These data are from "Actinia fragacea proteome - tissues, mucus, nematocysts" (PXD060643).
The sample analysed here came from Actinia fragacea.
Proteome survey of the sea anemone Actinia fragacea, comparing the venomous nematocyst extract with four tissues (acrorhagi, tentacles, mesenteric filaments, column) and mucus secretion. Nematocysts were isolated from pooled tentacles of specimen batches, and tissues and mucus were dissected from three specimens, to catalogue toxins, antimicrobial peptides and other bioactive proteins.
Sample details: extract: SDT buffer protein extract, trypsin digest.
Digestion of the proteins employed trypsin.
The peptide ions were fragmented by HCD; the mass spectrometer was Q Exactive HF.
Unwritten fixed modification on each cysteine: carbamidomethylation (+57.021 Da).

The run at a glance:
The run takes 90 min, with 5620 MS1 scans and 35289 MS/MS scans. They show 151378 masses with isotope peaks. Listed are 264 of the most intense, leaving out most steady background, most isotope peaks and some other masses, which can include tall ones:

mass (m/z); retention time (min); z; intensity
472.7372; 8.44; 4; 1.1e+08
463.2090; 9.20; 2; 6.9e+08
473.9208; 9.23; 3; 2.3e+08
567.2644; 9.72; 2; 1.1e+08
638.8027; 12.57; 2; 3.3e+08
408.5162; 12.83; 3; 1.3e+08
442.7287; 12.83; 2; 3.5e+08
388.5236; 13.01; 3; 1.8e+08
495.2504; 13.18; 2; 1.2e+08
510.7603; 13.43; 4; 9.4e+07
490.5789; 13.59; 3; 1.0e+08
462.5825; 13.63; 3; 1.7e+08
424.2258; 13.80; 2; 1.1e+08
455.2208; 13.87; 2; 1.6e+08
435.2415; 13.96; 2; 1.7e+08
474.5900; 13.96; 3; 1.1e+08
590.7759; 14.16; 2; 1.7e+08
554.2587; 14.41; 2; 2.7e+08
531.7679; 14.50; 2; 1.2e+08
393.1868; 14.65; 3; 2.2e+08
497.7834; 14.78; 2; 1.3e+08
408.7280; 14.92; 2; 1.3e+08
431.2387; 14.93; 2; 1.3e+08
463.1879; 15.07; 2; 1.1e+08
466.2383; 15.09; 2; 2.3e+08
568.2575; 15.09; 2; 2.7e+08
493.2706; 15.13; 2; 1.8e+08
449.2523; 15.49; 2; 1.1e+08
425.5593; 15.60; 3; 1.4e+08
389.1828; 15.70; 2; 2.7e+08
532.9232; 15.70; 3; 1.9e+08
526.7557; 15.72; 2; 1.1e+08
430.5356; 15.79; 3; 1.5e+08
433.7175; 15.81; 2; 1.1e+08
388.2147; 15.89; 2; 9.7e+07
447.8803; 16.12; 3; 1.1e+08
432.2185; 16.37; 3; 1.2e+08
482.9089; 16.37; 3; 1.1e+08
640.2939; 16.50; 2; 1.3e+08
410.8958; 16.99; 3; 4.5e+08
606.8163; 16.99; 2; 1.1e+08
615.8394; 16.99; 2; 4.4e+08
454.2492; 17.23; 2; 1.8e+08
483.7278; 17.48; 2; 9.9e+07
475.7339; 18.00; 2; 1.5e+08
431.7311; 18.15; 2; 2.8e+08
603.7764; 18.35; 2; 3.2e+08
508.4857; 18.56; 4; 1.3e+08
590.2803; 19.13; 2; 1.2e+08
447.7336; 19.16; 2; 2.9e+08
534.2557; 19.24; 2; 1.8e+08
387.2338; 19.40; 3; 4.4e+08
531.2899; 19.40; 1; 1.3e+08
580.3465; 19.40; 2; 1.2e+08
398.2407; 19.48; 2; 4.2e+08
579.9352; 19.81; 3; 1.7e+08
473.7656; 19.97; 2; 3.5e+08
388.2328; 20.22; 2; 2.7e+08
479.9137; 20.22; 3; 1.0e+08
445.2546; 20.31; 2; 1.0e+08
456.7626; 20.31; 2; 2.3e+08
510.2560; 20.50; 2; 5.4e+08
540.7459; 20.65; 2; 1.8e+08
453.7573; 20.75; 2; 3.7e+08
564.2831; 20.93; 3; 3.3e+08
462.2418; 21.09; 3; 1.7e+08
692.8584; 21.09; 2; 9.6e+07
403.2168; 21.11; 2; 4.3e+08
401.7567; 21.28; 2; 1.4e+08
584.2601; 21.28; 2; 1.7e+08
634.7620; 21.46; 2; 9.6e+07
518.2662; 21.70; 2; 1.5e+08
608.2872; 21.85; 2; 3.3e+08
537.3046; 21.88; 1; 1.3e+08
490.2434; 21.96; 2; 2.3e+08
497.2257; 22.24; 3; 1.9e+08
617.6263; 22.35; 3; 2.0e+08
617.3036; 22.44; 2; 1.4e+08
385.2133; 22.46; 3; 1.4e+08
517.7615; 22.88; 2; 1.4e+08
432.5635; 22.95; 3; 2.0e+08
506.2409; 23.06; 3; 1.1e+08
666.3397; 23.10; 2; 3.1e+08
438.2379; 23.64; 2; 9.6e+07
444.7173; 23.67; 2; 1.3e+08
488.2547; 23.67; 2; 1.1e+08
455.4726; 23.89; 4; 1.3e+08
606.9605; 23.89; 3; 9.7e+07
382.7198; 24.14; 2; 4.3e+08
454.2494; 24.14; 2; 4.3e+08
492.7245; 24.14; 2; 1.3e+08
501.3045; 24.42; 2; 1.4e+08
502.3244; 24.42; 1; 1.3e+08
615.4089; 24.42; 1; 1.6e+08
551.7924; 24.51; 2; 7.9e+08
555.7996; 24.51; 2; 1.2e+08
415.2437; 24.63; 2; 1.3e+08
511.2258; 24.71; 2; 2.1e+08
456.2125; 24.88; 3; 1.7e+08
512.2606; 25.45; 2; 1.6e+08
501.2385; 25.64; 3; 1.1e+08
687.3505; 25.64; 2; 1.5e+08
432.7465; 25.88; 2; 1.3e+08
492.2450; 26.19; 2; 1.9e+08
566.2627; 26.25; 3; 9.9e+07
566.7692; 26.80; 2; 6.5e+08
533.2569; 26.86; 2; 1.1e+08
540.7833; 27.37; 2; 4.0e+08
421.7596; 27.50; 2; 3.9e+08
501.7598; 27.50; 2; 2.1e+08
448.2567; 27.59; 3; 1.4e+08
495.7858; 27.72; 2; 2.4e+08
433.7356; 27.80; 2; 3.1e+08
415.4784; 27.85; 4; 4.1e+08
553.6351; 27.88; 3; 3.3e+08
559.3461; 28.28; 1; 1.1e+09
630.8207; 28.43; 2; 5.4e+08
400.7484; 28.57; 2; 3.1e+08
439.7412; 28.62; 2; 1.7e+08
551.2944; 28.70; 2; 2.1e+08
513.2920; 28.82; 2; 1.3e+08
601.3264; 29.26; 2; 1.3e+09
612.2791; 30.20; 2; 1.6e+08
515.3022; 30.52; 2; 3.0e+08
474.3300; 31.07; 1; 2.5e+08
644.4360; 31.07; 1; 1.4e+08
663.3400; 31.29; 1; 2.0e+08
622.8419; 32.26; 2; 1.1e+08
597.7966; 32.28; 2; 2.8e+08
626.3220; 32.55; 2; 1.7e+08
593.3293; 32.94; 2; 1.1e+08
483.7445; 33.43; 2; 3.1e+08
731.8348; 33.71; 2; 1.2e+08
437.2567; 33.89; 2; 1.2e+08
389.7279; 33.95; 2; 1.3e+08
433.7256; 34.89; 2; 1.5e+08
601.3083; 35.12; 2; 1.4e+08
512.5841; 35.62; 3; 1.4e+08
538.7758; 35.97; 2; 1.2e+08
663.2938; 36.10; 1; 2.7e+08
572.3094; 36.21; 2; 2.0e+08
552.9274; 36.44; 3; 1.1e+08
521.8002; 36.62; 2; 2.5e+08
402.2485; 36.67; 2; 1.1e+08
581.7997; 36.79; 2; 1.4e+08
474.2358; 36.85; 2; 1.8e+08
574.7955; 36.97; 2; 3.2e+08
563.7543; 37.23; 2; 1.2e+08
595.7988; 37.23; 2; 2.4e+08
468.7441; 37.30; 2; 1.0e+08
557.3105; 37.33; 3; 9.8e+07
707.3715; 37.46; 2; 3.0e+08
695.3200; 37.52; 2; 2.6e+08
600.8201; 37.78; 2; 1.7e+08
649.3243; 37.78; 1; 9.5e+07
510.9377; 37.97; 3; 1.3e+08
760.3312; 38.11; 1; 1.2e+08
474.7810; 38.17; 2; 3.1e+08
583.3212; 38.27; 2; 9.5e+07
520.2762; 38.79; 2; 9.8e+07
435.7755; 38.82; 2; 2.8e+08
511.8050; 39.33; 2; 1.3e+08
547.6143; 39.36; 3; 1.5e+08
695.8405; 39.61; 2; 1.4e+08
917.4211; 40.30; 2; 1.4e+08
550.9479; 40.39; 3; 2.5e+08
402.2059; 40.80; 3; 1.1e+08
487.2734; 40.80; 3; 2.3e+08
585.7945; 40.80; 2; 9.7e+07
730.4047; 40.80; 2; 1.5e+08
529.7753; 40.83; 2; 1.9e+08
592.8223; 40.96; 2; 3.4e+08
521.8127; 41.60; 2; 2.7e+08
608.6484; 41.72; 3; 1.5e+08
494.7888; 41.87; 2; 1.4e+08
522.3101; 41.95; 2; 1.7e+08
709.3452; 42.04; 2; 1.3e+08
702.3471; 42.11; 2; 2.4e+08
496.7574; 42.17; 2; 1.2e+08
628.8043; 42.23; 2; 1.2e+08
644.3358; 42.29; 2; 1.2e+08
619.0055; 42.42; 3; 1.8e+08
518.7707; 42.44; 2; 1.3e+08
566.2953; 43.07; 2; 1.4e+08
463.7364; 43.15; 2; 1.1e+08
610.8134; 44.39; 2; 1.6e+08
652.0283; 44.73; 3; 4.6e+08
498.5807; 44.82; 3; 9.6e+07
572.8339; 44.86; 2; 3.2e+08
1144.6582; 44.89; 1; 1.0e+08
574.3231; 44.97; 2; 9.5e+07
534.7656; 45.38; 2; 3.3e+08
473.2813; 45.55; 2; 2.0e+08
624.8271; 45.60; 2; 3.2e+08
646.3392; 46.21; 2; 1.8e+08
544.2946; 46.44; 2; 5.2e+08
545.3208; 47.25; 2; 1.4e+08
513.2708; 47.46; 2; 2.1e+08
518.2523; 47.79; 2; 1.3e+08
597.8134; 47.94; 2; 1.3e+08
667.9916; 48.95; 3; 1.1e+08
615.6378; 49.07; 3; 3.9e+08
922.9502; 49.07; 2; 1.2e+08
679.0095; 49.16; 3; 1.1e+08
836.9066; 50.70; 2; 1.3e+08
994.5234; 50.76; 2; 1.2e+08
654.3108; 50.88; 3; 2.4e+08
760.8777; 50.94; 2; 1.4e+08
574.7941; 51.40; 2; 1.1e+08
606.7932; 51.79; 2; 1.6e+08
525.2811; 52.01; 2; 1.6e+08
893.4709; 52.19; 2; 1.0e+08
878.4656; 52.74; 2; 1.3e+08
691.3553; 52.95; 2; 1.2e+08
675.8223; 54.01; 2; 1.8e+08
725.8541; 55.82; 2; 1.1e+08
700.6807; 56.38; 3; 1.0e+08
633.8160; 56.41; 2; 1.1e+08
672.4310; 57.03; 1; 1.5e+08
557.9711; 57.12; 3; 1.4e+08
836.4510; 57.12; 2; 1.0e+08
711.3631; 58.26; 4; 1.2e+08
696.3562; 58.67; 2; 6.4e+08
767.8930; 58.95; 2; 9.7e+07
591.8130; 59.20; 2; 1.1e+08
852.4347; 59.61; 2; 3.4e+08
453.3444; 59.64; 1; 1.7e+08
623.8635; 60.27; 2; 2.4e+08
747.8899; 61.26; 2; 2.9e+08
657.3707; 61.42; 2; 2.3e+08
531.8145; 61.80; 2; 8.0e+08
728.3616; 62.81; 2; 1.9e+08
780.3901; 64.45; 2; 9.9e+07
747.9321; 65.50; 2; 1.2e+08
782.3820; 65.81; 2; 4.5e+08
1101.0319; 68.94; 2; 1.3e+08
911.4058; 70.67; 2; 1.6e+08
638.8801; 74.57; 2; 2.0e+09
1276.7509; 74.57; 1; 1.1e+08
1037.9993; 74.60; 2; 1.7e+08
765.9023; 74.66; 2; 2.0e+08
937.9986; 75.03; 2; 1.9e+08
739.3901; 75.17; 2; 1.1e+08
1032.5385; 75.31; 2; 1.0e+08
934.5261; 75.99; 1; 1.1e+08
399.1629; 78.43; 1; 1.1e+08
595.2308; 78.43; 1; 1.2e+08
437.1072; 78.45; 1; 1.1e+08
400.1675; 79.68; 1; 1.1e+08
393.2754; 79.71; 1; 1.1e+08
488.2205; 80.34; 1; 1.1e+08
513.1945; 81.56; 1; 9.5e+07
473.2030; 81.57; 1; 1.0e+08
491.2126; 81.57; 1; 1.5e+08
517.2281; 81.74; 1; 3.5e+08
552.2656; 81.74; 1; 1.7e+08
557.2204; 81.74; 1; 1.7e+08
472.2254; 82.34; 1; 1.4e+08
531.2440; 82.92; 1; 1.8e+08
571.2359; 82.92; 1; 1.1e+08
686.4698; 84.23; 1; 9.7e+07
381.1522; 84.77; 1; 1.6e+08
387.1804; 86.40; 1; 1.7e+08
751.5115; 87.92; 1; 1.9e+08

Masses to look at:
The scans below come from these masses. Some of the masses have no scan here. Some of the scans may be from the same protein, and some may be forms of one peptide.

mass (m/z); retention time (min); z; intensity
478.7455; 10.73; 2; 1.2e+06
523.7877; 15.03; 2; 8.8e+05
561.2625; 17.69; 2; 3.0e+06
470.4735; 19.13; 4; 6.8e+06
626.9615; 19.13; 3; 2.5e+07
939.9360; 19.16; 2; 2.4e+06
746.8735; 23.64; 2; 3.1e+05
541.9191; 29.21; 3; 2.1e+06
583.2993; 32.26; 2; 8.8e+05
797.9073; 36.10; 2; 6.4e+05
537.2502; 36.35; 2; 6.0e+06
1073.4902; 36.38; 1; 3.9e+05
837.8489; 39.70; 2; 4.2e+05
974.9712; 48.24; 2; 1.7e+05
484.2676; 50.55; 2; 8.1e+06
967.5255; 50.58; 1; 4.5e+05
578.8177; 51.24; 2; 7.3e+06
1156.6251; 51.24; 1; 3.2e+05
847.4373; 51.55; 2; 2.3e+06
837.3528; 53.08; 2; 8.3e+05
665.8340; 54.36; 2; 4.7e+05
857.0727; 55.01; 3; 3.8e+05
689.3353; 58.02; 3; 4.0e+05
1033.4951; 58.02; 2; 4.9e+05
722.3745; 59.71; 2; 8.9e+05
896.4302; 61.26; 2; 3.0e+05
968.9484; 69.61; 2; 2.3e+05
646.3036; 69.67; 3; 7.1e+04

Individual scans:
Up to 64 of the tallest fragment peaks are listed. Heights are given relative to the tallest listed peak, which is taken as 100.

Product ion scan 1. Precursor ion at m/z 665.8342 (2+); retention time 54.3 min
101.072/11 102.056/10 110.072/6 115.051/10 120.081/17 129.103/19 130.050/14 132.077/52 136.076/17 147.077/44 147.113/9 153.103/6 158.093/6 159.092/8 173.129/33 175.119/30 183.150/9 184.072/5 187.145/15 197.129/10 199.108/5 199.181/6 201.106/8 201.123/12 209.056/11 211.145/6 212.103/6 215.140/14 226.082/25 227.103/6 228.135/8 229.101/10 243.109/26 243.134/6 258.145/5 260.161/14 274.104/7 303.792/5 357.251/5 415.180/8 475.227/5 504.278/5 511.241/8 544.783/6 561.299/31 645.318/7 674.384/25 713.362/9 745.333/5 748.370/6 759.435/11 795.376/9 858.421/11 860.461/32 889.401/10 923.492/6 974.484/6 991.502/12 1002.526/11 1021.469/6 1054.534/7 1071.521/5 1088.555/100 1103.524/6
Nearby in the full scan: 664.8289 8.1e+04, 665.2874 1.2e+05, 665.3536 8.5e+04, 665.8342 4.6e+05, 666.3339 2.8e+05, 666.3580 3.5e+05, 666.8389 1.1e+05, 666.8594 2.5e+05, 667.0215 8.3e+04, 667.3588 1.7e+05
Candidate peptides:
* NQPMWIGLTDR, confident
Protein: Uncharacterized protein LOC116296722 (LOC116296722, A0A6P8HZ03, Actinia tenebrosa)
Marked peaks: 1088.555 is y9 | 860.461 is y7 | 561.299 is y5 | 175.119 is y1 | 243.109 is b2 | 226.082 is b2-NH3 | 674.384 is y6 | 991.502 is y8 | 101.072 is immonium Q | 159.092 is immonium W | 415.180 is internal PMW | 544.783 is y9++ | 974.484 is y8-NH3 | 158.093 is y1-NH3 | 1071.521 is y9-NH3 | 504.278 is y4

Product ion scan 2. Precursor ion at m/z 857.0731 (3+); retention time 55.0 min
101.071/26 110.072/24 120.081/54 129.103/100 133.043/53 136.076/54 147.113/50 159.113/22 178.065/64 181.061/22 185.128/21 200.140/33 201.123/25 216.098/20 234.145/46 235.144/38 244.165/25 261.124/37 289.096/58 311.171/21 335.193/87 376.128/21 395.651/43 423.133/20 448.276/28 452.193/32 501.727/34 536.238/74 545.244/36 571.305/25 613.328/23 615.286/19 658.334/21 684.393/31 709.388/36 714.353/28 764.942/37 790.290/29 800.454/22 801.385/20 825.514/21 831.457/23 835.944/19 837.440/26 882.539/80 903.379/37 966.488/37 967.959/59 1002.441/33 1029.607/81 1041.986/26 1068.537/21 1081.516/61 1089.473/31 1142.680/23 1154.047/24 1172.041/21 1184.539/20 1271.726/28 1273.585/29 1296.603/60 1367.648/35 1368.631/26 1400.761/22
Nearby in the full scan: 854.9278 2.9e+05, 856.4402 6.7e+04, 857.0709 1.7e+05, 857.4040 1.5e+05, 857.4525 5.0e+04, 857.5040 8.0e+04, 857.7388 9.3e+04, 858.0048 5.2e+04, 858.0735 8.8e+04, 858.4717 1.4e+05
Candidate peptides:
* CQSYGGHLVSIASQDEQNFITSK, confident
Protein: Uncharacterized protein LOC116296722 (LOC116296722, A0A6P8HZ03, Actinia tenebrosa)
Marked peaks: 129.103 is y1-H2O | 335.193 is y3 | 536.238 is b10-H2O++ | 1081.516 is y9 | 1296.603 is y11 | 289.096 is b2 | 136.076 is immonium Y | 120.081 is immonium F | 133.043 is a1 | 147.113 is y1 | 234.145 is y2 | 395.651 is b7++ | 903.379 is b8 | 966.488 is y8 | 709.388 is y6 | 545.244 is b10++ | 1367.648 is y12 | 501.727 is b9++ | 1002.441 is b9 | 452.193 is b8++ | 1089.473 is b10 | 790.290 is b7 | 448.276 is y4 | 837.440 is y7 | 101.071 is immonium Q | 201.123 is internal SI | 110.072 is immonium H | 185.128 is internal IA | 376.128 is b3 | 216.098 is internal QS

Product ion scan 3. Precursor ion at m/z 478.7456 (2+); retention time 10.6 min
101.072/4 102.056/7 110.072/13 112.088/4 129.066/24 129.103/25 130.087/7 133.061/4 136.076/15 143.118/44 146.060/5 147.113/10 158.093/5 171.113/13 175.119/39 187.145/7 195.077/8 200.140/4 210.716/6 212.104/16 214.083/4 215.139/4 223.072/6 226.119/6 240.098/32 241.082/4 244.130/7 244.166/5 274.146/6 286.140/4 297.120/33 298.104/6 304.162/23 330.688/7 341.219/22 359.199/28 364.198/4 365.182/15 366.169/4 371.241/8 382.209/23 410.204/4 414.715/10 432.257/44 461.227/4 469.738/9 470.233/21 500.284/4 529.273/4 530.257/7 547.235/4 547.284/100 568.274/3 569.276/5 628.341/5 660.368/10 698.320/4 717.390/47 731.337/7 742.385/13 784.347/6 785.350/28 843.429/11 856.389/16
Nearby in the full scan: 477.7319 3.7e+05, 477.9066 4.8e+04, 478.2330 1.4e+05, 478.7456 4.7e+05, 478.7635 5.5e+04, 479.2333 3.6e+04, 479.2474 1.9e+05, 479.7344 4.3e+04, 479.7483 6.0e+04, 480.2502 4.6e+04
Candidate peptides:
* (pyro)-QQGIDKER, confident
Protein: Transaldolase (LOC116300238, A0A6P8IA19, Actinia tenebrosa)
Marked peaks: 547.284 is y4 | 717.390 is y6 | 432.257 is y3 | 143.118 is internal GI-CO | 175.119 is y1 | 297.120 is b3 | 240.098 is b2 | 359.199 is y6++ | 304.162 is y2 | 382.209 is a4 | 470.233 is p-NH3++ | 212.104 is a2 | 171.113 is internal GI | 414.715 is y7-NH3++ | 660.368 is y5 | 469.738 is p-H2O++ | 244.130 is internal DK | 330.688 is y5++ | 530.257 is y4-NH3 | 102.056 is immonium E | 274.146 is y4++ | 223.072 is b2-NH3 | 158.093 is y1-NH3 | 286.140 is internal GID | 112.088 is immonium R-NH3 | 529.273 is y4-H2O | 101.072 is immonium Q | 410.204 is b4
Further peaks fit a co-eluting peptide: ITNQEPVR, 2+, precursor 478.76. Ions: 215.139 is b2 | 371.241 is y3 | 500.284 is y4 | 628.341 is y5 | 742.385 is y6 | 843.429 is y7

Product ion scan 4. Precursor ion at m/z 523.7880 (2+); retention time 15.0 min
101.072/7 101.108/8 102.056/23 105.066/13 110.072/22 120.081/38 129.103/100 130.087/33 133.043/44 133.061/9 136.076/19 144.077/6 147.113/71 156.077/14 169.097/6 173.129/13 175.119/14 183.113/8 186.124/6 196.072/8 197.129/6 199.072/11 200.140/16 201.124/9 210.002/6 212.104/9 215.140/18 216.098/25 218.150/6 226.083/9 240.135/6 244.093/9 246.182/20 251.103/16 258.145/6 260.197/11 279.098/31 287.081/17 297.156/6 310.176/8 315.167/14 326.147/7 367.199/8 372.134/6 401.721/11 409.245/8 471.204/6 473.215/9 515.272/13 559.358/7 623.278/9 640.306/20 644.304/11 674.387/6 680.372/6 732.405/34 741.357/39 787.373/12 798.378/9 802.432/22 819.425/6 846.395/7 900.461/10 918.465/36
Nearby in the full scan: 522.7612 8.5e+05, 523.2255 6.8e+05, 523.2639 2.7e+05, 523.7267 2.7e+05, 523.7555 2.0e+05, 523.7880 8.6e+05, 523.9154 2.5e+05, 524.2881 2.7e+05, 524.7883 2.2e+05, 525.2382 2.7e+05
Candidate peptides:
* KGEPNNFLK, confident
Protein: Uncharacterized protein LOC116296722 (LOC116296722, A0A6P8HZ03, Actinia tenebrosa)
Marked peaks: 129.103 is y1-H2O | 147.113 is y1 | 120.081 is immonium F | 918.465 is y8 | 732.405 is y6 | 130.087 is y1-NH3 | 102.056 is immonium E | 640.306 is b6 | 315.167 is b3 | 515.272 is p-NH3++ | 787.373 is b7 | 260.197 is y2 | 900.461 is b8 | 623.278 is b6-NH3 | 473.215 is internal PNNF | 101.108 is a1 | 326.147 is internal PNN | 297.156 is b3-H2O | 186.124 is b2 | 169.097 is b2-NH3

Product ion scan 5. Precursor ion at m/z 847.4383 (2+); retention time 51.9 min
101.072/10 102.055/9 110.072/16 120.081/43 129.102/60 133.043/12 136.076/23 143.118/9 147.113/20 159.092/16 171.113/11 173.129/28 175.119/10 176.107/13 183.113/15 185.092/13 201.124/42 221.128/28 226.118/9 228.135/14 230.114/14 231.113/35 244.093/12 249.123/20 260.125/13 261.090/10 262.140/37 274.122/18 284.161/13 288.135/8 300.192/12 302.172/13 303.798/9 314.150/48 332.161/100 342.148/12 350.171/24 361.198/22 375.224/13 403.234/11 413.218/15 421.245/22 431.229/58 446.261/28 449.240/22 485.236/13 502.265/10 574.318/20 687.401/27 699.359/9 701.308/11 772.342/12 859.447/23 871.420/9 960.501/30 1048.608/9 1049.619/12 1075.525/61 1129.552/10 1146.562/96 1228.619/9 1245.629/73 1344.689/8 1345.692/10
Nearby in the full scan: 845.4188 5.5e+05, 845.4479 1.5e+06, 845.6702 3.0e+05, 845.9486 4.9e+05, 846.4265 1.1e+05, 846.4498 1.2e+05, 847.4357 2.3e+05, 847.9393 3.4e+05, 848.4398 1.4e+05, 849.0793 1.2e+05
Candidate peptides:
* FTTVVADTGDIQAIDK, confident
Protein: Transaldolase (LOC116300238, A0A6P8IA19, Actinia tenebrosa)
Marked peaks: 332.161 is b3-H2O | 1146.562 is y11 | 1245.629 is y12 | 1075.525 is y10 | 129.102 is y1-H2O | 431.229 is b4-H2O | 120.081 is immonium F | 201.124 is internal TV | 262.140 is y2 | 231.113 is b2-H2O | 960.501 is y9 | 446.261 is y4 | 173.129 is internal TV-CO | 221.128 is a2 | 687.401 is y6 | 350.171 is b3 | 859.447 is y8 | 449.240 is b4 | 421.245 is a4 | 249.123 is b2 | 147.113 is y1 | 574.318 is y5 | 183.113 is internal TV-H2O | 302.172 is internal TTV | 284.161 is internal TTV-H2O | 375.224 is y3 | 300.192 is internal TVV | 171.113 is internal VA | 101.072 is immonium Q | 1345.692 is y13 M+1 | 143.118 is internal VA-CO | 1344.689 is y13

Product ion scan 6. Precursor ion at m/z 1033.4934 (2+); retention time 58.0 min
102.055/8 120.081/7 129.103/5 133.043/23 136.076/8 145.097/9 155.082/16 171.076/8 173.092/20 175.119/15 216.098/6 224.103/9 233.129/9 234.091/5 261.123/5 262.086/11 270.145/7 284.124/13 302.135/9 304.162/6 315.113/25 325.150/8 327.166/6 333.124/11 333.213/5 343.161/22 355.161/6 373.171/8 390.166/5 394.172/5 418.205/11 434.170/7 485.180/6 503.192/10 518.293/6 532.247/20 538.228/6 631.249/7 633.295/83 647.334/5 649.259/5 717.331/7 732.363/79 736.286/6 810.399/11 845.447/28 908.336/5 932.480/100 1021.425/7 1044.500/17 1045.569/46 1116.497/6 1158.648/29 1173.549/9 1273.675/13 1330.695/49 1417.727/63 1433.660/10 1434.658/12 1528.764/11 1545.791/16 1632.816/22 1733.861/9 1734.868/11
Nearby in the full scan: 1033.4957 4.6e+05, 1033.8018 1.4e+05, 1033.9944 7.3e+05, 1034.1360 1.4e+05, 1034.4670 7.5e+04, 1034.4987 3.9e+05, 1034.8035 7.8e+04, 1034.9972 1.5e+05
Candidate peptides:
* ATCTSQSGDLLSIVTNNER, confident
Protein: Uncharacterized protein LOC116296722 (LOC116296722, A0A6P8HZ03, Actinia tenebrosa)
Marked peaks: 932.480 is y8 | 633.295 is y5 | 732.363 is y6 | 1417.727 is y13 | 1330.695 is y12 | 1045.569 is y9 | 1158.648 is y10 | 845.447 is y7 | 315.113 is b3-H2O | 133.043 is immonium C(cam) | 1632.816 is y15 | 173.092 is b2 | 532.247 is y4 | 1545.791 is y14 | 155.082 is b2-H2O | 175.119 is y1 | 1273.675 is y11 | 1734.868 is y16 M+1 | 333.124 is b3 | 1528.764 is y14-NH3 | 262.086 is internal TC | 418.205 is y3 | 503.192 is b5-H2O | 1733.861 is y16 | 145.097 is a2 | 373.171 is internal SGDL | 102.055 is immonium E | 1021.425 is b10 | 434.170 is b4 | 631.249 is b6-H2O | 1116.497 is b11-H2O | 304.162 is y2 | 736.286 is b7 | 216.098 is internal SQ | 908.336 is b9 | 234.091 is internal TC-CO | 649.259 is b6

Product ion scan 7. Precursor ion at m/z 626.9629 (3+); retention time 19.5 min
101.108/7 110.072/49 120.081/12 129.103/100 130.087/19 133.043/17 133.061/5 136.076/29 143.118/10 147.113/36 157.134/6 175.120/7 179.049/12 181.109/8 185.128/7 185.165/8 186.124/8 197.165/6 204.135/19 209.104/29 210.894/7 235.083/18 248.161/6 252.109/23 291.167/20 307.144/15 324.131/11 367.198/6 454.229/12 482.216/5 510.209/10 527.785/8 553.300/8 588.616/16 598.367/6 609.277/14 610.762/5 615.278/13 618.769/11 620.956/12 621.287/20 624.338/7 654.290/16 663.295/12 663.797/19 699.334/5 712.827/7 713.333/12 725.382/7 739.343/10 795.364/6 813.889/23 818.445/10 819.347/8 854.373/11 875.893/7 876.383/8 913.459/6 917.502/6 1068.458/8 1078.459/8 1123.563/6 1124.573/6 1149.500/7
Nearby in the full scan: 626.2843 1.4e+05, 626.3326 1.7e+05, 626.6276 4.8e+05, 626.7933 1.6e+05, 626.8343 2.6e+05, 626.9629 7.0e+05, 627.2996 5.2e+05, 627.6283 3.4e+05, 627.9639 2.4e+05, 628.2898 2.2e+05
Candidate peptides:
* NHNRPWCSTTAVYSGK picked at isotope +1, confident
Protein: Uncharacterized protein LOC116298000 (LOC116298000, A0A6P8IBK4, Actinia tenebrosa)
Marked peaks: 129.103 is y1-H2O | 110.072 is immonium H | 147.113 is y1 | 136.076 is immonium Y | 252.109 is b2 | 813.889 is y14++ | 621.287 is y11-H2O++ | 291.167 is y3 | 130.087 is y1-NH3 | 204.135 is y2 | 663.797 is b11++ M+1 | 235.083 is b2-NH3 | 133.043 is immonium C(cam) | 588.616 is y15+++ | 654.290 is b11-H2O++ | 620.956 is p-NH3+++ | 663.295 is b11++ | 713.333 is b12++ M+1 | 454.229 is y4 | 618.769 is b10-H2O++ | 186.124 is y2-H2O | 553.300 is y5 | 725.382 is y7 | 624.338 is y6 | 101.108 is immonium K | 712.827 is b12++ | 913.459 is y9

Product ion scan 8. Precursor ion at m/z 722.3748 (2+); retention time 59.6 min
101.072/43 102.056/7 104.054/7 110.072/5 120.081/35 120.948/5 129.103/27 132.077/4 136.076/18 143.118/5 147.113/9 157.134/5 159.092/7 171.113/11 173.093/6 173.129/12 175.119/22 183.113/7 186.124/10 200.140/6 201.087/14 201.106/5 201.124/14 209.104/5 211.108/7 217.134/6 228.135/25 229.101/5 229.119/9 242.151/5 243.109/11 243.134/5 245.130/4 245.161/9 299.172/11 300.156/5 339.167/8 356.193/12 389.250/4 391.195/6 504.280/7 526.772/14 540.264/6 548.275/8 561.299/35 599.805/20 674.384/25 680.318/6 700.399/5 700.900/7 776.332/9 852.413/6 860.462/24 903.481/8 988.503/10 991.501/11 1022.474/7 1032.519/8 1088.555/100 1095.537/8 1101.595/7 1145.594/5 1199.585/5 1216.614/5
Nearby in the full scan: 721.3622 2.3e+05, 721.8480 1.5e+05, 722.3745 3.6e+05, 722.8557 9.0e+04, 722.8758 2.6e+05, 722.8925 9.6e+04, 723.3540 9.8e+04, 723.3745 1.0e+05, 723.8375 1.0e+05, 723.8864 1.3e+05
Compared with scan 1, this peptide measures about 113.08 Da heavier. The peaks in common include scan 1's y1, y4, y5, y6, y7, y8 and y9. Shifted by that mass: scan 1's b2 to 356.193 (b3 here).
Candidate peptides:
* LNQPMWIGLTDR, confident
Protein: Uncharacterized protein LOC116296722 (LOC116296722, A0A6P8HZ03, Actinia tenebrosa)
Marked peaks: 1088.555 is y9 | 101.072 is immonium Q | 561.299 is y5 | 228.135 is b2 | 674.384 is y6 | 860.462 is y7 | 175.119 is y1 | 599.805 is y10-H2O++ | 356.193 is b3 | 171.113 is internal IG | 991.501 is y8 | 243.109 is internal NQ | 339.167 is b3-NH3 | 104.054 is immonium M | 504.280 is y4 | 159.092 is immonium W | 211.108 is b2-NH3 | 391.195 is y3 | 200.140 is a2 | 229.101 is internal PM | 143.118 is internal IG-CO | 201.106 is internal PM-CO | 1216.614 is y10 | 1199.585 is y10-NH3

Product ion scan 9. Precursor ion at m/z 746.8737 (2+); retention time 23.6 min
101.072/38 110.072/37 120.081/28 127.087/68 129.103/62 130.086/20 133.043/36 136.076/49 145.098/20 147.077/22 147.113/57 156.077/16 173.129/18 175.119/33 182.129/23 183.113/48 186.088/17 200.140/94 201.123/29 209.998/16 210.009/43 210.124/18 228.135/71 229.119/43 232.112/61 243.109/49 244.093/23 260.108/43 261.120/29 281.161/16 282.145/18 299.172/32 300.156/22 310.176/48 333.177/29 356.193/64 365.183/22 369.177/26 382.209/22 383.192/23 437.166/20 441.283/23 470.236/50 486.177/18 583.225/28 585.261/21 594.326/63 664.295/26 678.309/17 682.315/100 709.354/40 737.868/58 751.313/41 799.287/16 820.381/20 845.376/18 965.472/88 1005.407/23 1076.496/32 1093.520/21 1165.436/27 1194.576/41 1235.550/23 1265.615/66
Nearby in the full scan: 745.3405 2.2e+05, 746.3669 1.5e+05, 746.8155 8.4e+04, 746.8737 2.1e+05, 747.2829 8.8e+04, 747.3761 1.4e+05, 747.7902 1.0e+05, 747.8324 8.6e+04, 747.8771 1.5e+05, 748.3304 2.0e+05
Candidate peptides:
* QVATQGAQDGSGFVK, confident
Protein: Uncharacterized protein LOC116296722 (LOC116296722, A0A6P8HZ03, Actinia tenebrosa)
Marked peaks: 200.140 is a2 | 965.472 is y10 | 228.135 is b2 | 1265.615 is y13 | 594.326 is y6 | 129.103 is y1-H2O | 737.868 is p-H2O++ | 147.113 is y1 | 1194.576 is y12 | 709.354 is y7 | 101.072 is a1 | 299.172 is b3 | 1076.496 is y11-NH3 | 120.081 is immonium F | 383.192 is b4-NH3 | 382.209 is b4-H2O | 820.381 is y8-NH3 | 130.086 is y1-NH3 | 282.145 is b3-NH3 | 210.124 is b2-H2O | 281.161 is b3-H2O

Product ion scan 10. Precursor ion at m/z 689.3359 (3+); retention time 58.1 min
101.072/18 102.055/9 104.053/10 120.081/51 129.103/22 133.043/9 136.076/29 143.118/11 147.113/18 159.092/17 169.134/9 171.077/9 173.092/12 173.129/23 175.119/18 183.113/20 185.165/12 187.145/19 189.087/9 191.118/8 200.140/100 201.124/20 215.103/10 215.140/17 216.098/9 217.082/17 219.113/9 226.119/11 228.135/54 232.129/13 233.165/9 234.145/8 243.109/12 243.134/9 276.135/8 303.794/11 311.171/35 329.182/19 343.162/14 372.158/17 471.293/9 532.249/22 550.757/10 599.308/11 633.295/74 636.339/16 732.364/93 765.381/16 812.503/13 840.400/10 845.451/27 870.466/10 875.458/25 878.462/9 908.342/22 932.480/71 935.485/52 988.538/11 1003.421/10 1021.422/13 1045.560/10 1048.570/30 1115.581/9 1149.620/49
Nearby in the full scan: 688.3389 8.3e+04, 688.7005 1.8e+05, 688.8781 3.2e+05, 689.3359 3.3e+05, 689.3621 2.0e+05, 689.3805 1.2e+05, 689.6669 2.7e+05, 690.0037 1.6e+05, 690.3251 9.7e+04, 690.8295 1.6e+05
Same neutral mass as scan 6, at another charge and at about the same time. The peaks in common include that scan's b10, y1, y4, y5, y6, y7, y8 and y9.
Candidate peptides:
* ATCTSQSGDLLSIVTNNER, confident
Protein: Uncharacterized protein LOC116296722 (LOC116296722, A0A6P8HZ03, Actinia tenebrosa)
Marked peaks: 732.364 is y6 | 633.295 is y5 | 932.480 is y8 | 845.451 is y7 | 908.342 is b9 | 532.249 is y4 | 101.072 is immonium Q | 175.119 is y1 | 1021.422 is b10 | 173.092 is b2 | 1003.421 is b10-H2O | 1045.560 is y9 | 133.043 is immonium C(cam) | 102.055 is immonium E

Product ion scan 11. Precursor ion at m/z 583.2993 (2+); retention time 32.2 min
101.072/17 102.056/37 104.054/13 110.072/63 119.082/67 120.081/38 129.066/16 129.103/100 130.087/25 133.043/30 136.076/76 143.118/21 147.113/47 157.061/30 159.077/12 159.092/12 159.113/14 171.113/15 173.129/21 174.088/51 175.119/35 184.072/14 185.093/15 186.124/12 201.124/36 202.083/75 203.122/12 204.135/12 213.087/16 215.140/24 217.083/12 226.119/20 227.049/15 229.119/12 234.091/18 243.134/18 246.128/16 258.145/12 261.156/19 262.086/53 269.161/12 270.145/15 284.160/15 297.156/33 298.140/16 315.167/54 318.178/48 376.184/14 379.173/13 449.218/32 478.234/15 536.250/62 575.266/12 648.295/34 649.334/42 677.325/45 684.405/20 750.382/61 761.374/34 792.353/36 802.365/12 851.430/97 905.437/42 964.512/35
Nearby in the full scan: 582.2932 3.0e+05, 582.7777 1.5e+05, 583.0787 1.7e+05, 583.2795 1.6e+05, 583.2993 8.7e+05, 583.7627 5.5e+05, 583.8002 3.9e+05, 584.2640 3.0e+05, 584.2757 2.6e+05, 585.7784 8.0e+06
Candidate peptides:
* NSLTTLSMGGGK, confident
Protein: a variant or close relative of Glutamate dehydrogenase (LOC116301251, A0A6P8IH17, Actinia tenebrosa)
Marked peaks: 129.103 is y1-H2O | 851.430 is y9 | 202.083 is b2 | 536.250 is y6 | 750.382 is y8 | 315.167 is b3 | 174.088 is a2 | 318.178 is y4 | 147.113 is y1 | 649.334 is y7 | 905.437 is b9 | 964.512 is y10 | 297.156 is b3-H2O | 449.218 is y5 | 130.087 is y1-NH3 | 261.156 is y3 | 298.140 is b3-NH3 | 184.072 is b2-H2O | 104.054 is immonium M | 204.135 is y2 | 186.124 is y2-H2O

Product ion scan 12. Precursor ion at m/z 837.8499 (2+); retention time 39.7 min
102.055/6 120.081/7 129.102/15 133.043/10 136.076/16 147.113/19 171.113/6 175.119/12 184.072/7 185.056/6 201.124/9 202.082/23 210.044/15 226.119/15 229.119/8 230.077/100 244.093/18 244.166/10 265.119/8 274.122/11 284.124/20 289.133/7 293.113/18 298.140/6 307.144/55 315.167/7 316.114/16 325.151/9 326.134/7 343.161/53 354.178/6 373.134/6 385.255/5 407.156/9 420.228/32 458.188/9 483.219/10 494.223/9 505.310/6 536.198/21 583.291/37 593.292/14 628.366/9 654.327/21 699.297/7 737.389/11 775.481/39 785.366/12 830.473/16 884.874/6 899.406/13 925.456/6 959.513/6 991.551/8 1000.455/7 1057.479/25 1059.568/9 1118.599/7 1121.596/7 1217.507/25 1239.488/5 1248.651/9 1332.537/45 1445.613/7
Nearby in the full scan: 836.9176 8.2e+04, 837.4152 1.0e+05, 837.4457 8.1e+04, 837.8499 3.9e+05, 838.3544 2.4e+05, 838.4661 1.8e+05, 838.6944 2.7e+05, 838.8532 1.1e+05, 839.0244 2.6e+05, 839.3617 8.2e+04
Candidate peptides:
* NDIDCGTNMAYICK, confident
Protein: Uncharacterized protein LOC116296722 (LOC116296722, A0A6P8HZ03, Actinia tenebrosa)
Marked peaks: 230.077 is b2 | 307.144 is y2 | 343.161 is b3 | 1332.537 is y11 | 583.291 is y4 | 420.228 is y3 | 1057.479 is y9 | 1217.507 is y10 | 202.082 is a2 | 654.327 is y5 | 147.113 is y1 | 136.076 is immonium Y | 129.102 is y1-H2O | 899.406 is y7 | 785.366 is y6 | 274.122 is internal IC | 133.043 is immonium C(cam) | 458.188 is b4 | 325.151 is b3-H2O | 201.124 is internal DI-CO | 229.119 is internal DI | 315.167 is a3 | 1000.455 is y8 | 326.134 is b3-NH3 | 1445.613 is y12 | 289.133 is y2-H2O

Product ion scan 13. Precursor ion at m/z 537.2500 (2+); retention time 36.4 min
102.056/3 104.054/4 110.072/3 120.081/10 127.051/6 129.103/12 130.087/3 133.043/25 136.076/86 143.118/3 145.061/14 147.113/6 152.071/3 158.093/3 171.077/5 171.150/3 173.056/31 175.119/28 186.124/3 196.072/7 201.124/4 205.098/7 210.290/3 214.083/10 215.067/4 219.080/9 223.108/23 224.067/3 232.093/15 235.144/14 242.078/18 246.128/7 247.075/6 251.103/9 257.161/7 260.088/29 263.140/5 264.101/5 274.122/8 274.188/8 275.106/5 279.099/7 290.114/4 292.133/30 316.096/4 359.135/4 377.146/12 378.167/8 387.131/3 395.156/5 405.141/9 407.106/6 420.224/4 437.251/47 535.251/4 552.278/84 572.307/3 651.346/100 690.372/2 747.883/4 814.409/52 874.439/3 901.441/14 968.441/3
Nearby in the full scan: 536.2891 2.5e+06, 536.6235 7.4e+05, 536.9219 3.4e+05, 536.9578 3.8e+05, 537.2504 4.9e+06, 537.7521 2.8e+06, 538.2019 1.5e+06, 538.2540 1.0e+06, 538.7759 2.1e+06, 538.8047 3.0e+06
Candidate peptides:
* DGSYVDYVR, confident
Protein: Glutamate dehydrogenase (LOC116301251, A0A6P8IH17, Actinia tenebrosa)
Marked peaks: 651.346 is y5 | 136.076 is immonium Y | 552.278 is y4 | 814.409 is y6 | 437.251 is y3 | 173.056 is b2 | 260.088 is b3 | 175.119 is y1 | 223.108 is internal SY-CO | 242.078 is b3-H2O | 232.093 is a3 | 901.441 is y7 | 235.144 is internal YV-CO | 145.061 is a2 | 405.141 is b4-H2O | 251.103 is internal SY | 378.167 is internal YVD | 274.188 is y2 | 257.161 is y2-NH3 | 279.099 is internal DY | 263.140 is internal YV | 535.251 is y4-NH3 | 420.224 is y3-NH3 | 158.093 is y1-NH3

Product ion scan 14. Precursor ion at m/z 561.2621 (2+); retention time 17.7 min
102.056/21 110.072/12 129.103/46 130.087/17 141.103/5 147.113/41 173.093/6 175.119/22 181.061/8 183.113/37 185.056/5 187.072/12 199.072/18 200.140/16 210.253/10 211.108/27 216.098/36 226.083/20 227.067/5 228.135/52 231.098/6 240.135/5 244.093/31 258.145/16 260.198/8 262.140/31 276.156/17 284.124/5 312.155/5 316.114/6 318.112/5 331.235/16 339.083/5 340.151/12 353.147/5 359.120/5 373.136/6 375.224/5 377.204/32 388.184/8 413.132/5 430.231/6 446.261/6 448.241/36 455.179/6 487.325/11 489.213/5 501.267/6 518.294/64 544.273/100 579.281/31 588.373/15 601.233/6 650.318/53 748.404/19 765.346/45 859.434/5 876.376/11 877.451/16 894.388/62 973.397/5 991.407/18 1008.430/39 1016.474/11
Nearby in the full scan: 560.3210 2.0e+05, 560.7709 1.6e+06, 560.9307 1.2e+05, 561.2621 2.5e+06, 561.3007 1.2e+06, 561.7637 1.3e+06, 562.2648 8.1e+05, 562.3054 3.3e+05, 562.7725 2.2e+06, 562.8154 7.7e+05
Candidate peptides:
* LNEDAMATEK, confident
Protein: Transaldolase (LOC116300238, A0A6P8IA19, Actinia tenebrosa)
Marked peaks: 894.388 is y8 | 650.318 is y6 | 228.135 is b2 | 129.103 is y1-H2O | 765.346 is y7 | 147.113 is y1 | 1008.430 is y9 | 448.241 is y4 | 216.098 is internal NE-CO | 377.204 is y3 | 579.281 is y5 | 244.093 is internal NE | 211.108 is b2-NH3 | 102.056 is immonium E | 226.083 is internal NE-H2O | 991.407 is y9-NH3 | 130.087 is y1-NH3 | 276.156 is y2 | 200.140 is a2 | 258.145 is y2-H2O | 340.151 is b3-NH3 | 187.072 is internal DA | 876.376 is y8-H2O | 430.231 is y4-H2O | 316.114 is internal EDA | 455.179 is b4-NH3 | 231.098 is internal TE | 173.093 is internal AT | 359.120 is internal NED | 318.112 is internal DAM

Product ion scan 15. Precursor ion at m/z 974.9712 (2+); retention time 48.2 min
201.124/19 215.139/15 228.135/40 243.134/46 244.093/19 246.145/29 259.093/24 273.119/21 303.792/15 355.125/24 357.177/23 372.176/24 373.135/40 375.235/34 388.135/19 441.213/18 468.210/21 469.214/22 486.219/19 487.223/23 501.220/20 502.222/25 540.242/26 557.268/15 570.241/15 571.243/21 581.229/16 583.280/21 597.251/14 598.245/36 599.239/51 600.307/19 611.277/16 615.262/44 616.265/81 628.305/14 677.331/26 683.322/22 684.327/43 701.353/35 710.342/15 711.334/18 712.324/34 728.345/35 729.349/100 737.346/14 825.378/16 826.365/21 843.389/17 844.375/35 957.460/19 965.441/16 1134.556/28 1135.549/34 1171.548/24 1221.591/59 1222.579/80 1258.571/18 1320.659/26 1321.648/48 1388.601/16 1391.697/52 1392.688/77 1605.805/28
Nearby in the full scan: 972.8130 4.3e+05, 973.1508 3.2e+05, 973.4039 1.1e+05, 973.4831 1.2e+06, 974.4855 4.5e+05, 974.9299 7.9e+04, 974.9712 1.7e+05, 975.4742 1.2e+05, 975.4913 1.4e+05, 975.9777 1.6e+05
Candidate peptides:
* ASNAGGVAVSGLEMSQN(deam)SLR, leaning
* ASNAGGVAVSGLEMSQ(deam)NSLR, doubtful
Too few site-determining ions to place the modification firmly.
Protein: Glutamate dehydrogenase (LOC116301251, A0A6P8IH17, Actinia tenebrosa), if the peptide is right
Marked peaks (top candidate): 1222.579 is y11 | 1392.688 is y13 | 1321.648 is y12 | 228.135 is internal GVA | 375.235 is y3 | 1135.549 is y10 | 1605.805 is y16 | 540.242 is b7-NH3 | 273.119 is b3 | 600.307 is y5-H2O | 611.277 is b8-NH3 | 965.441 is y8 | 710.342 is b9-NH3 | 557.268 is b7 | 628.305 is b8

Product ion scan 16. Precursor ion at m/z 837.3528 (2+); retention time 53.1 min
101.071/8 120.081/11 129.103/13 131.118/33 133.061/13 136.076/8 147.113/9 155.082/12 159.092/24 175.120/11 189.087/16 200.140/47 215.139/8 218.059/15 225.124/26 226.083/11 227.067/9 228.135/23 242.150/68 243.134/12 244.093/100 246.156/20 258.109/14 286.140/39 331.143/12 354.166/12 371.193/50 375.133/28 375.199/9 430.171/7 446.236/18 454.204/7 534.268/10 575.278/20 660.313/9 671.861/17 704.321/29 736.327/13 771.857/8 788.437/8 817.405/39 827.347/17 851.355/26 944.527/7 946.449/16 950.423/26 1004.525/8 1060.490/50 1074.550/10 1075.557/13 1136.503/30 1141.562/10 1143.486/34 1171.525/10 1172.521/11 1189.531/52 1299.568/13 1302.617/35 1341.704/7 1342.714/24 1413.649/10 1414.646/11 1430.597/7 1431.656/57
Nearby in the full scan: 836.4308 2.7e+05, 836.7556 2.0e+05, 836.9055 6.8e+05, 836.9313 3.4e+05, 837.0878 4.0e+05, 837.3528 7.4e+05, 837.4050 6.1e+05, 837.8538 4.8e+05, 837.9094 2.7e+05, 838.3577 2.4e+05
Candidate peptides:
* DQMYWVDSDCNLK, confident
Protein: Uncharacterized protein LOC116296722 (LOC116296722, A0A6P8HZ03, Actinia tenebrosa)
Marked peaks: 244.093 is b2 | 1136.503 is y9 | 375.133 is b3 | 950.423 is y8 | 851.355 is y7 | 159.092 is immonium W | 1299.568 is y10 | 129.103 is y1-H2O | 736.327 is y6 | 226.083 is b2-H2O | 534.268 is y4 | 147.113 is y1 | 227.067 is b2-NH3 | 101.071 is immonium Q | 136.076 is immonium Y | 1430.597 is y11
Further peaks fit a co-eluting peptide: LQELENELEEAEAR, 2+, precursor 836.91. Ions: 175.120 is y1 | 242.150 is b2 | 246.156 is y2 | 371.193 is b3 | 375.199 is y3 | 446.236 is y4 | 575.278 is y5 | 704.321 is y6 | 817.405 is y7 | 946.449 is y8 | 1060.490 is y9 | 1189.531 is y10 | 1302.617 is y11 | 1431.656 is y12

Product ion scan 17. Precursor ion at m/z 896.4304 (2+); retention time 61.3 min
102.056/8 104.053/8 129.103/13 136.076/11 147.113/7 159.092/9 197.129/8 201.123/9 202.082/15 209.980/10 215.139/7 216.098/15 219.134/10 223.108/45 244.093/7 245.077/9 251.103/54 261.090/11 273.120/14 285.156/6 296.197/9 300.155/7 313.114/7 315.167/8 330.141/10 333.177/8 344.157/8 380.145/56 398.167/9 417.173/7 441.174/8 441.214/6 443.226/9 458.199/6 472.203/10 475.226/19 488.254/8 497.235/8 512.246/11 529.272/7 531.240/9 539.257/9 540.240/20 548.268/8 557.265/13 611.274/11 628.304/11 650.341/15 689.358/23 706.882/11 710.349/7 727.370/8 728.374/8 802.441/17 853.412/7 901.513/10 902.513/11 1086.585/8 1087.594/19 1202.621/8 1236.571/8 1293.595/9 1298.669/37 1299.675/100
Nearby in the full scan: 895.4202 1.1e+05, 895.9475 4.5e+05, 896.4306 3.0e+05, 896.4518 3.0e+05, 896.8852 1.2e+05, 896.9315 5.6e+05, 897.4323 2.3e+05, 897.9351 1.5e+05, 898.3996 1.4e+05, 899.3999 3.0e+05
Candidate peptides:
* ASNAGGVAVSGLEMSQNSL, confident
Protein: Glutamate dehydrogenase (LOC116301251, A0A6P8IH17, Actinia tenebrosa)
Marked peaks: 540.240 is b7-NH3 | 273.120 is b3 | 557.265 is b7 | 611.274 is b8-NH3 | 628.304 is b8 | 330.141 is internal SQN | 219.134 is y2 | 443.226 is y4-H2O | 539.257 is b7-H2O | 201.123 is y2-H2O | 531.240 is y5-NH3 | 548.268 is y5 | 727.370 is b9 | 315.167 is y3-H2O | 344.157 is b4 | 333.177 is y3 | 104.053 is immonium M | 441.174 is b6-NH3 | 102.056 is immonium E | 529.272 is a7 | 710.349 is b9-NH3 | 853.412 is b11-H2O | 300.155 is internal GLE | 417.173 is internal SQNS | 285.156 is internal AGGV | 458.199 is b6

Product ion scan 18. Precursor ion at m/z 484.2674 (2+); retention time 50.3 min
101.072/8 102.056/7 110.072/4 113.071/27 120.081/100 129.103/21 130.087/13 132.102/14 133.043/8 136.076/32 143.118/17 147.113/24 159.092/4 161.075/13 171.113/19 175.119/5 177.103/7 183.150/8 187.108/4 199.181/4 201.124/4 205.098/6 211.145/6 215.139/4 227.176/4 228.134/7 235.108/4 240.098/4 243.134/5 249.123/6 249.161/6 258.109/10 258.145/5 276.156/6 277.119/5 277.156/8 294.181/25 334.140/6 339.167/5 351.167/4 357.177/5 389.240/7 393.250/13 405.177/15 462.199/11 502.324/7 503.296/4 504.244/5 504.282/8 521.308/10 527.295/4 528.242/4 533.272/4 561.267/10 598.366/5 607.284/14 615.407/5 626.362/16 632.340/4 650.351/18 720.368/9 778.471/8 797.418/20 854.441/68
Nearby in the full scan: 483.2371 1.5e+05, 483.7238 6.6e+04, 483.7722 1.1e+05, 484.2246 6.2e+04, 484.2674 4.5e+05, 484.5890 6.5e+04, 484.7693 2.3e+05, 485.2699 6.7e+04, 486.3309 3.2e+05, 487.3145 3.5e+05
Candidate peptides:
* LGFEQVFK, confident
Protein: Glutamate dehydrogenase (LOC116301251, A0A6P8IH17, Actinia tenebrosa)
Marked peaks: 120.081 is immonium F | 854.441 is y7 | 294.181 is y2 | 147.113 is y1 | 129.103 is y1-H2O | 797.418 is y6 | 171.113 is b2 | 650.351 is y5 | 143.118 is a2 | 405.177 is internal FEQ | 130.087 is y1-NH3 | 393.250 is y3 | 462.199 is internal GFEQ | 258.109 is internal EQ | 521.308 is y4 | 101.072 is immonium Q | 277.156 is y2-NH3 | 504.282 is y4-NH3 | 102.056 is immonium E | 177.103 is internal GF-CO | 228.134 is internal QV | 249.123 is internal FE-CO | 334.140 is internal GFE | 205.098 is internal GF | 277.119 is internal FE | 357.177 is internal EQV | 339.167 is internal EQV-H2O | 504.244 is internal FEQV | 632.340 is y5-H2O | 240.098 is internal EQ-H2O | 503.296 is y4-H2O

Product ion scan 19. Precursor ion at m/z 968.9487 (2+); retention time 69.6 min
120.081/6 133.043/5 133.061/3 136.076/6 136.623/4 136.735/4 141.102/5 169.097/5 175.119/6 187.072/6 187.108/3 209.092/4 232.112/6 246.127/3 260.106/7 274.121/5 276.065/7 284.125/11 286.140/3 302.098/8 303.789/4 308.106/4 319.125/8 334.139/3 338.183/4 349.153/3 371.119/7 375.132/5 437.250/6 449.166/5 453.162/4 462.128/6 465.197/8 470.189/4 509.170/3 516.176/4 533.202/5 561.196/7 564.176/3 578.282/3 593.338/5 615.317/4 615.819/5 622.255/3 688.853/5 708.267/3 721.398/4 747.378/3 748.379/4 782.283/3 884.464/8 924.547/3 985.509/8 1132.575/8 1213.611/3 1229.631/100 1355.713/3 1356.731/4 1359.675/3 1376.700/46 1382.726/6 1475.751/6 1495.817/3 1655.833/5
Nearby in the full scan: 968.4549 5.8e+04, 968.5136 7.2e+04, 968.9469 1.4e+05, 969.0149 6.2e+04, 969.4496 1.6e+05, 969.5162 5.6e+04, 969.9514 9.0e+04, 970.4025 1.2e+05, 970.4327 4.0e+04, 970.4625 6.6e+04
Candidate peptides:
* GEDCVFPFTYQGVVYR, confident
Protein: Uncharacterized protein LOC116298000 (LOC116298000, A0A6P8IBK4, Actinia tenebrosa)
Marked peaks: 1229.631 is y10 | 1376.700 is y11 | 985.509 is y8 | 302.098 is b3 | 1132.575 is y9 | 884.464 is y7 | 276.065 is internal DC | 260.106 is internal CV | 561.196 is b5 | 437.250 is y3 | 175.119 is y1 | 120.081 is immonium F | 462.128 is b4 | 187.072 is b2 | 232.112 is internal CV-CO | 136.076 is immonium Y | 615.819 is y10++ M+1 | 375.132 is internal DCV | 133.043 is immonium C(cam) | 533.202 is a5 | 593.338 is y5 | 688.853 is y11++ | 721.398 is y6 | 338.183 is y2 | 615.317 is y10++ | 349.153 is internal YQG | 1359.675 is y11-NH3 | 708.267 is b6

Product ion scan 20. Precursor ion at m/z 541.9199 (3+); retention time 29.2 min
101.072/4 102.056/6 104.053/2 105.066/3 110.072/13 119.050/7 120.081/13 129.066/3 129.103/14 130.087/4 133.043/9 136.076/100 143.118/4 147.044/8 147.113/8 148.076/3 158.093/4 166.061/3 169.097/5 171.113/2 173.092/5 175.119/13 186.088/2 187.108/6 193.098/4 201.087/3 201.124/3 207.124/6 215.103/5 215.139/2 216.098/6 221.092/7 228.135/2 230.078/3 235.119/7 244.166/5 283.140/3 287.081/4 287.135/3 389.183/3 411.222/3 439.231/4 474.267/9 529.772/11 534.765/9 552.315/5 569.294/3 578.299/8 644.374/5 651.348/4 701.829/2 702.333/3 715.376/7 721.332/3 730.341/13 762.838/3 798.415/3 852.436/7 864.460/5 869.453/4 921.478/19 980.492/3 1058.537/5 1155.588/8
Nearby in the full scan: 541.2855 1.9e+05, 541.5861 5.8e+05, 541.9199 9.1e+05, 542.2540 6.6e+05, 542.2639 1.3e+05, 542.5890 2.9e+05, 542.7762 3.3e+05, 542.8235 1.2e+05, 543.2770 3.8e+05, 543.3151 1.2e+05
Candidate peptides: no peptide assigned

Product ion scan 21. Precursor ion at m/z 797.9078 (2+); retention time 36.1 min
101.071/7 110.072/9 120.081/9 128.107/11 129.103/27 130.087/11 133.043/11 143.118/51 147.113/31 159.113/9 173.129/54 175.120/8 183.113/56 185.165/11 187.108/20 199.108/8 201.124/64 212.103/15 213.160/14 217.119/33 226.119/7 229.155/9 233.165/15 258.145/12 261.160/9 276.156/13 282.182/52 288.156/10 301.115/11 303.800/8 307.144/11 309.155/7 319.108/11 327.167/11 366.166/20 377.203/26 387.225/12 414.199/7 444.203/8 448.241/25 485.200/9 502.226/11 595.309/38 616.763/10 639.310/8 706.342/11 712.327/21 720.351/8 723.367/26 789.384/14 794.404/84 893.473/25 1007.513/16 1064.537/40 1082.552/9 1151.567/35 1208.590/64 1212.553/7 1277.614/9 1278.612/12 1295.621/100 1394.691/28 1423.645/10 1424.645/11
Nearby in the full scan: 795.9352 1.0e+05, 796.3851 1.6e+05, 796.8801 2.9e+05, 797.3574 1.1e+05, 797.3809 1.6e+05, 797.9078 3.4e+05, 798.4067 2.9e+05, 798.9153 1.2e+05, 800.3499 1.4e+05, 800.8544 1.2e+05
Candidate peptides:
* VTVSGSGNVAQFATEK, confident
Protein: Glutamate dehydrogenase (LOC116301251, A0A6P8IH17, Actinia tenebrosa)
Marked peaks: 1295.621 is y13 | 794.404 is y7 | 201.124 is b2 | 1208.590 is y12 | 183.113 is b2-H2O | 173.129 is a2 | 282.182 is b3-H2O | 1064.537 is y10 | 595.309 is y5 | 1151.567 is y11 | 147.113 is y1 | 1394.691 is y14 | 129.103 is y1-H2O | 377.203 is y3 | 723.367 is y6 | 893.473 is y8 | 448.241 is y4 | 187.108 is internal VS | 1007.513 is y9 | 276.156 is y2 | 258.145 is y2-H2O | 1278.612 is y13-H2O M+1 | 387.225 is b4 | 706.342 is y6-NH3 | 130.087 is y1-NH3 | 288.156 is internal TVS | 159.113 is internal VS-CO | 1277.614 is y13-H2O | 120.081 is immonium F | 639.310 is y13-H2O++ | 101.071 is immonium Q

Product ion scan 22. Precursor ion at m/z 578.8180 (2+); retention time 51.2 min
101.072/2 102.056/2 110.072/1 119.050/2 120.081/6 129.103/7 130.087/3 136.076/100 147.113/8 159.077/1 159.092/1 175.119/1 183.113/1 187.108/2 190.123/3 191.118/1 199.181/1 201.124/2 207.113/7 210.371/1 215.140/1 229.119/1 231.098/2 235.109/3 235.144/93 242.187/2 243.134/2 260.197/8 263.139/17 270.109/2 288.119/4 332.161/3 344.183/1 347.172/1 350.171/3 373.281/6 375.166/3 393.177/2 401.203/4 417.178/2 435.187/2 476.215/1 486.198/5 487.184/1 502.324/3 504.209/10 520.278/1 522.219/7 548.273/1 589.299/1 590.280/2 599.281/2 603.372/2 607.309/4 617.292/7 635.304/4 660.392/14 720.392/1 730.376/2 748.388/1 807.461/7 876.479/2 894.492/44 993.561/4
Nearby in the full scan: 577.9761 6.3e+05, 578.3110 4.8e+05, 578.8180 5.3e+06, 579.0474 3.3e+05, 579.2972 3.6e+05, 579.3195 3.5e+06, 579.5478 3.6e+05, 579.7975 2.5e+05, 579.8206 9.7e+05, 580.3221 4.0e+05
Candidate peptides:
* YVSFGTEILK, confident
Protein: Transaldolase (LOC116300238, A0A6P8IA19, Actinia tenebrosa)
Marked peaks: 136.076 is immonium Y | 235.144 is a2 | 894.492 is y8 | 263.139 is b2 | 660.392 is y6 | 260.197 is y2 | 147.113 is y1 | 807.461 is y7 | 207.113 is internal SF-CO | 129.103 is y1-H2O | 120.081 is immonium F | 373.281 is y3 | 288.119 is internal GTE | 993.561 is y9 | 401.203 is internal GTEI | 130.087 is y1-NH3 | 502.324 is y4 | 332.161 is b3-H2O | 235.109 is internal SF | 350.171 is b3 | 270.109 is internal GTE-H2O | 876.479 is y8-H2O | 393.177 is internal SFGT | 435.187 is internal FGTE | 242.187 is y2-H2O | 603.372 is y5 | 187.108 is internal VS | 243.134 is internal EI | 231.098 is internal TE | 102.056 is immonium E | 344.183 is internal TEI | 159.077 is internal GT | 215.140 is internal EI-CO

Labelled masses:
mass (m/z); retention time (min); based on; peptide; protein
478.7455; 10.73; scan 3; (pyro)-QQGIDKER; Transaldolase (A0A6P8IA19)
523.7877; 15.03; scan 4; KGEPNNFLK; Uncharacterized protein LOC116296722 (A0A6P8HZ03)
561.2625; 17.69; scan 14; LNEDAMATEK; Transaldolase (A0A6P8IA19)
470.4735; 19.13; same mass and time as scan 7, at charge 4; NHNRPWCSTTAVYSGK picked at isotope +1; Uncharacterized protein LOC116298000 (A0A6P8IBK4)
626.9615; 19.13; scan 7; NHNRPWCSTTAVYSGK picked at isotope +1; Uncharacterized protein LOC116298000 (A0A6P8IBK4)
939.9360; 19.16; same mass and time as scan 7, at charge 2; NHNRPWCSTTAVYSGK picked at isotope +1; Uncharacterized protein LOC116298000 (A0A6P8IBK4)
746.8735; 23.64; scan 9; QVATQGAQDGSGFVK; Uncharacterized protein LOC116296722 (A0A6P8HZ03)
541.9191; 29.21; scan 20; unknown; -
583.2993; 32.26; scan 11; NSLTTLSMGGGK; a variant or close relative of Glutamate dehydrogenase (A0A6P8IH17)
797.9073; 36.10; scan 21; VTVSGSGNVAQFATEK; Glutamate dehydrogenase (A0A6P8IH17)
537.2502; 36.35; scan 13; DGSYVDYVR; Glutamate dehydrogenase (A0A6P8IH17)
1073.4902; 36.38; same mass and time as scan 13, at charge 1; DGSYVDYVR; Glutamate dehydrogenase (A0A6P8IH17)
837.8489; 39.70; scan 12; NDIDCGTNMAYICK; Uncharacterized protein LOC116296722 (A0A6P8HZ03)
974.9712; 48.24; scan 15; ASNAGGVAVSGLEMSQN(deam)SLR (uncertain); Glutamate dehydrogenase (A0A6P8IH17), if the peptide is right
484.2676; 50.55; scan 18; LGFEQVFK; Glutamate dehydrogenase (A0A6P8IH17)
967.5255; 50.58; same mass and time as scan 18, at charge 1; LGFEQVFK; Glutamate dehydrogenase (A0A6P8IH17)
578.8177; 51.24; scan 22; YVSFGTEILK; Transaldolase (A0A6P8IA19)
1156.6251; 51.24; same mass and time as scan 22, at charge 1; YVSFGTEILK; Transaldolase (A0A6P8IA19)
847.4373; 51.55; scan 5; FTTVVADTGDIQAIDK; Transaldolase (A0A6P8IA19)
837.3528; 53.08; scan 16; DQMYWVDSDCNLK; Uncharacterized protein LOC116296722 (A0A6P8HZ03)
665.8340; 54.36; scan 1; NQPMWIGLTDR; Uncharacterized protein LOC116296722 (A0A6P8HZ03)
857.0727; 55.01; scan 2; CQSYGGHLVSIASQDEQNFITSK; Uncharacterized protein LOC116296722 (A0A6P8HZ03)
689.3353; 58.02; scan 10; ATCTSQSGDLLSIVTNNER; Uncharacterized protein LOC116296722 (A0A6P8HZ03)
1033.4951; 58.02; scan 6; ATCTSQSGDLLSIVTNNER; Uncharacterized protein LOC116296722 (A0A6P8HZ03)
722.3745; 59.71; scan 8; LNQPMWIGLTDR; Uncharacterized protein LOC116296722 (A0A6P8HZ03)
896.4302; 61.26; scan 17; ASNAGGVAVSGLEMSQNSL; Glutamate dehydrogenase (A0A6P8IH17)
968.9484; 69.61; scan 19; GEDCVFPFTYQGVVYR; Uncharacterized protein LOC116298000 (A0A6P8IBK4)
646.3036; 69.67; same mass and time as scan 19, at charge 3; GEDCVFPFTYQGVVYR; Uncharacterized protein LOC116298000 (A0A6P8IBK4)

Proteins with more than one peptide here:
- Scans 1, 2, 4, 6, 8, 9, 10, 12 and 16: 8 peptides of Uncharacterized protein LOC116296722 (LOC116296722, A0A6P8HZ03, Actinia tenebrosa). These scans cover residues 58-80, 118-126, 232-243, 639-657, 1095-1108, 1337-1349 and 2463-2477 of its 2756 residues.
- Scans 3, 5, 14 and 22: 4 peptides of Transaldolase (LOC116300238, A0A6P8IA19, Actinia tenebrosa). These scans cover residues 11-26, 78-87, 121-128 and 287-296 of its 322 residues.
- Scans 7 and 19: 2 peptides of Uncharacterized protein LOC116298000 (LOC116298000, A0A6P8IBK4, Actinia tenebrosa). These scans cover residues 52-67 and 101-116 of its 234 residues.
- Scans 11, 13, 17, 18 and 21: 5 peptides of Glutamate dehydrogenase (LOC116301251, A0A6P8IH17, Actinia tenebrosa) or of its close relatives. Scan 15 may belong here too.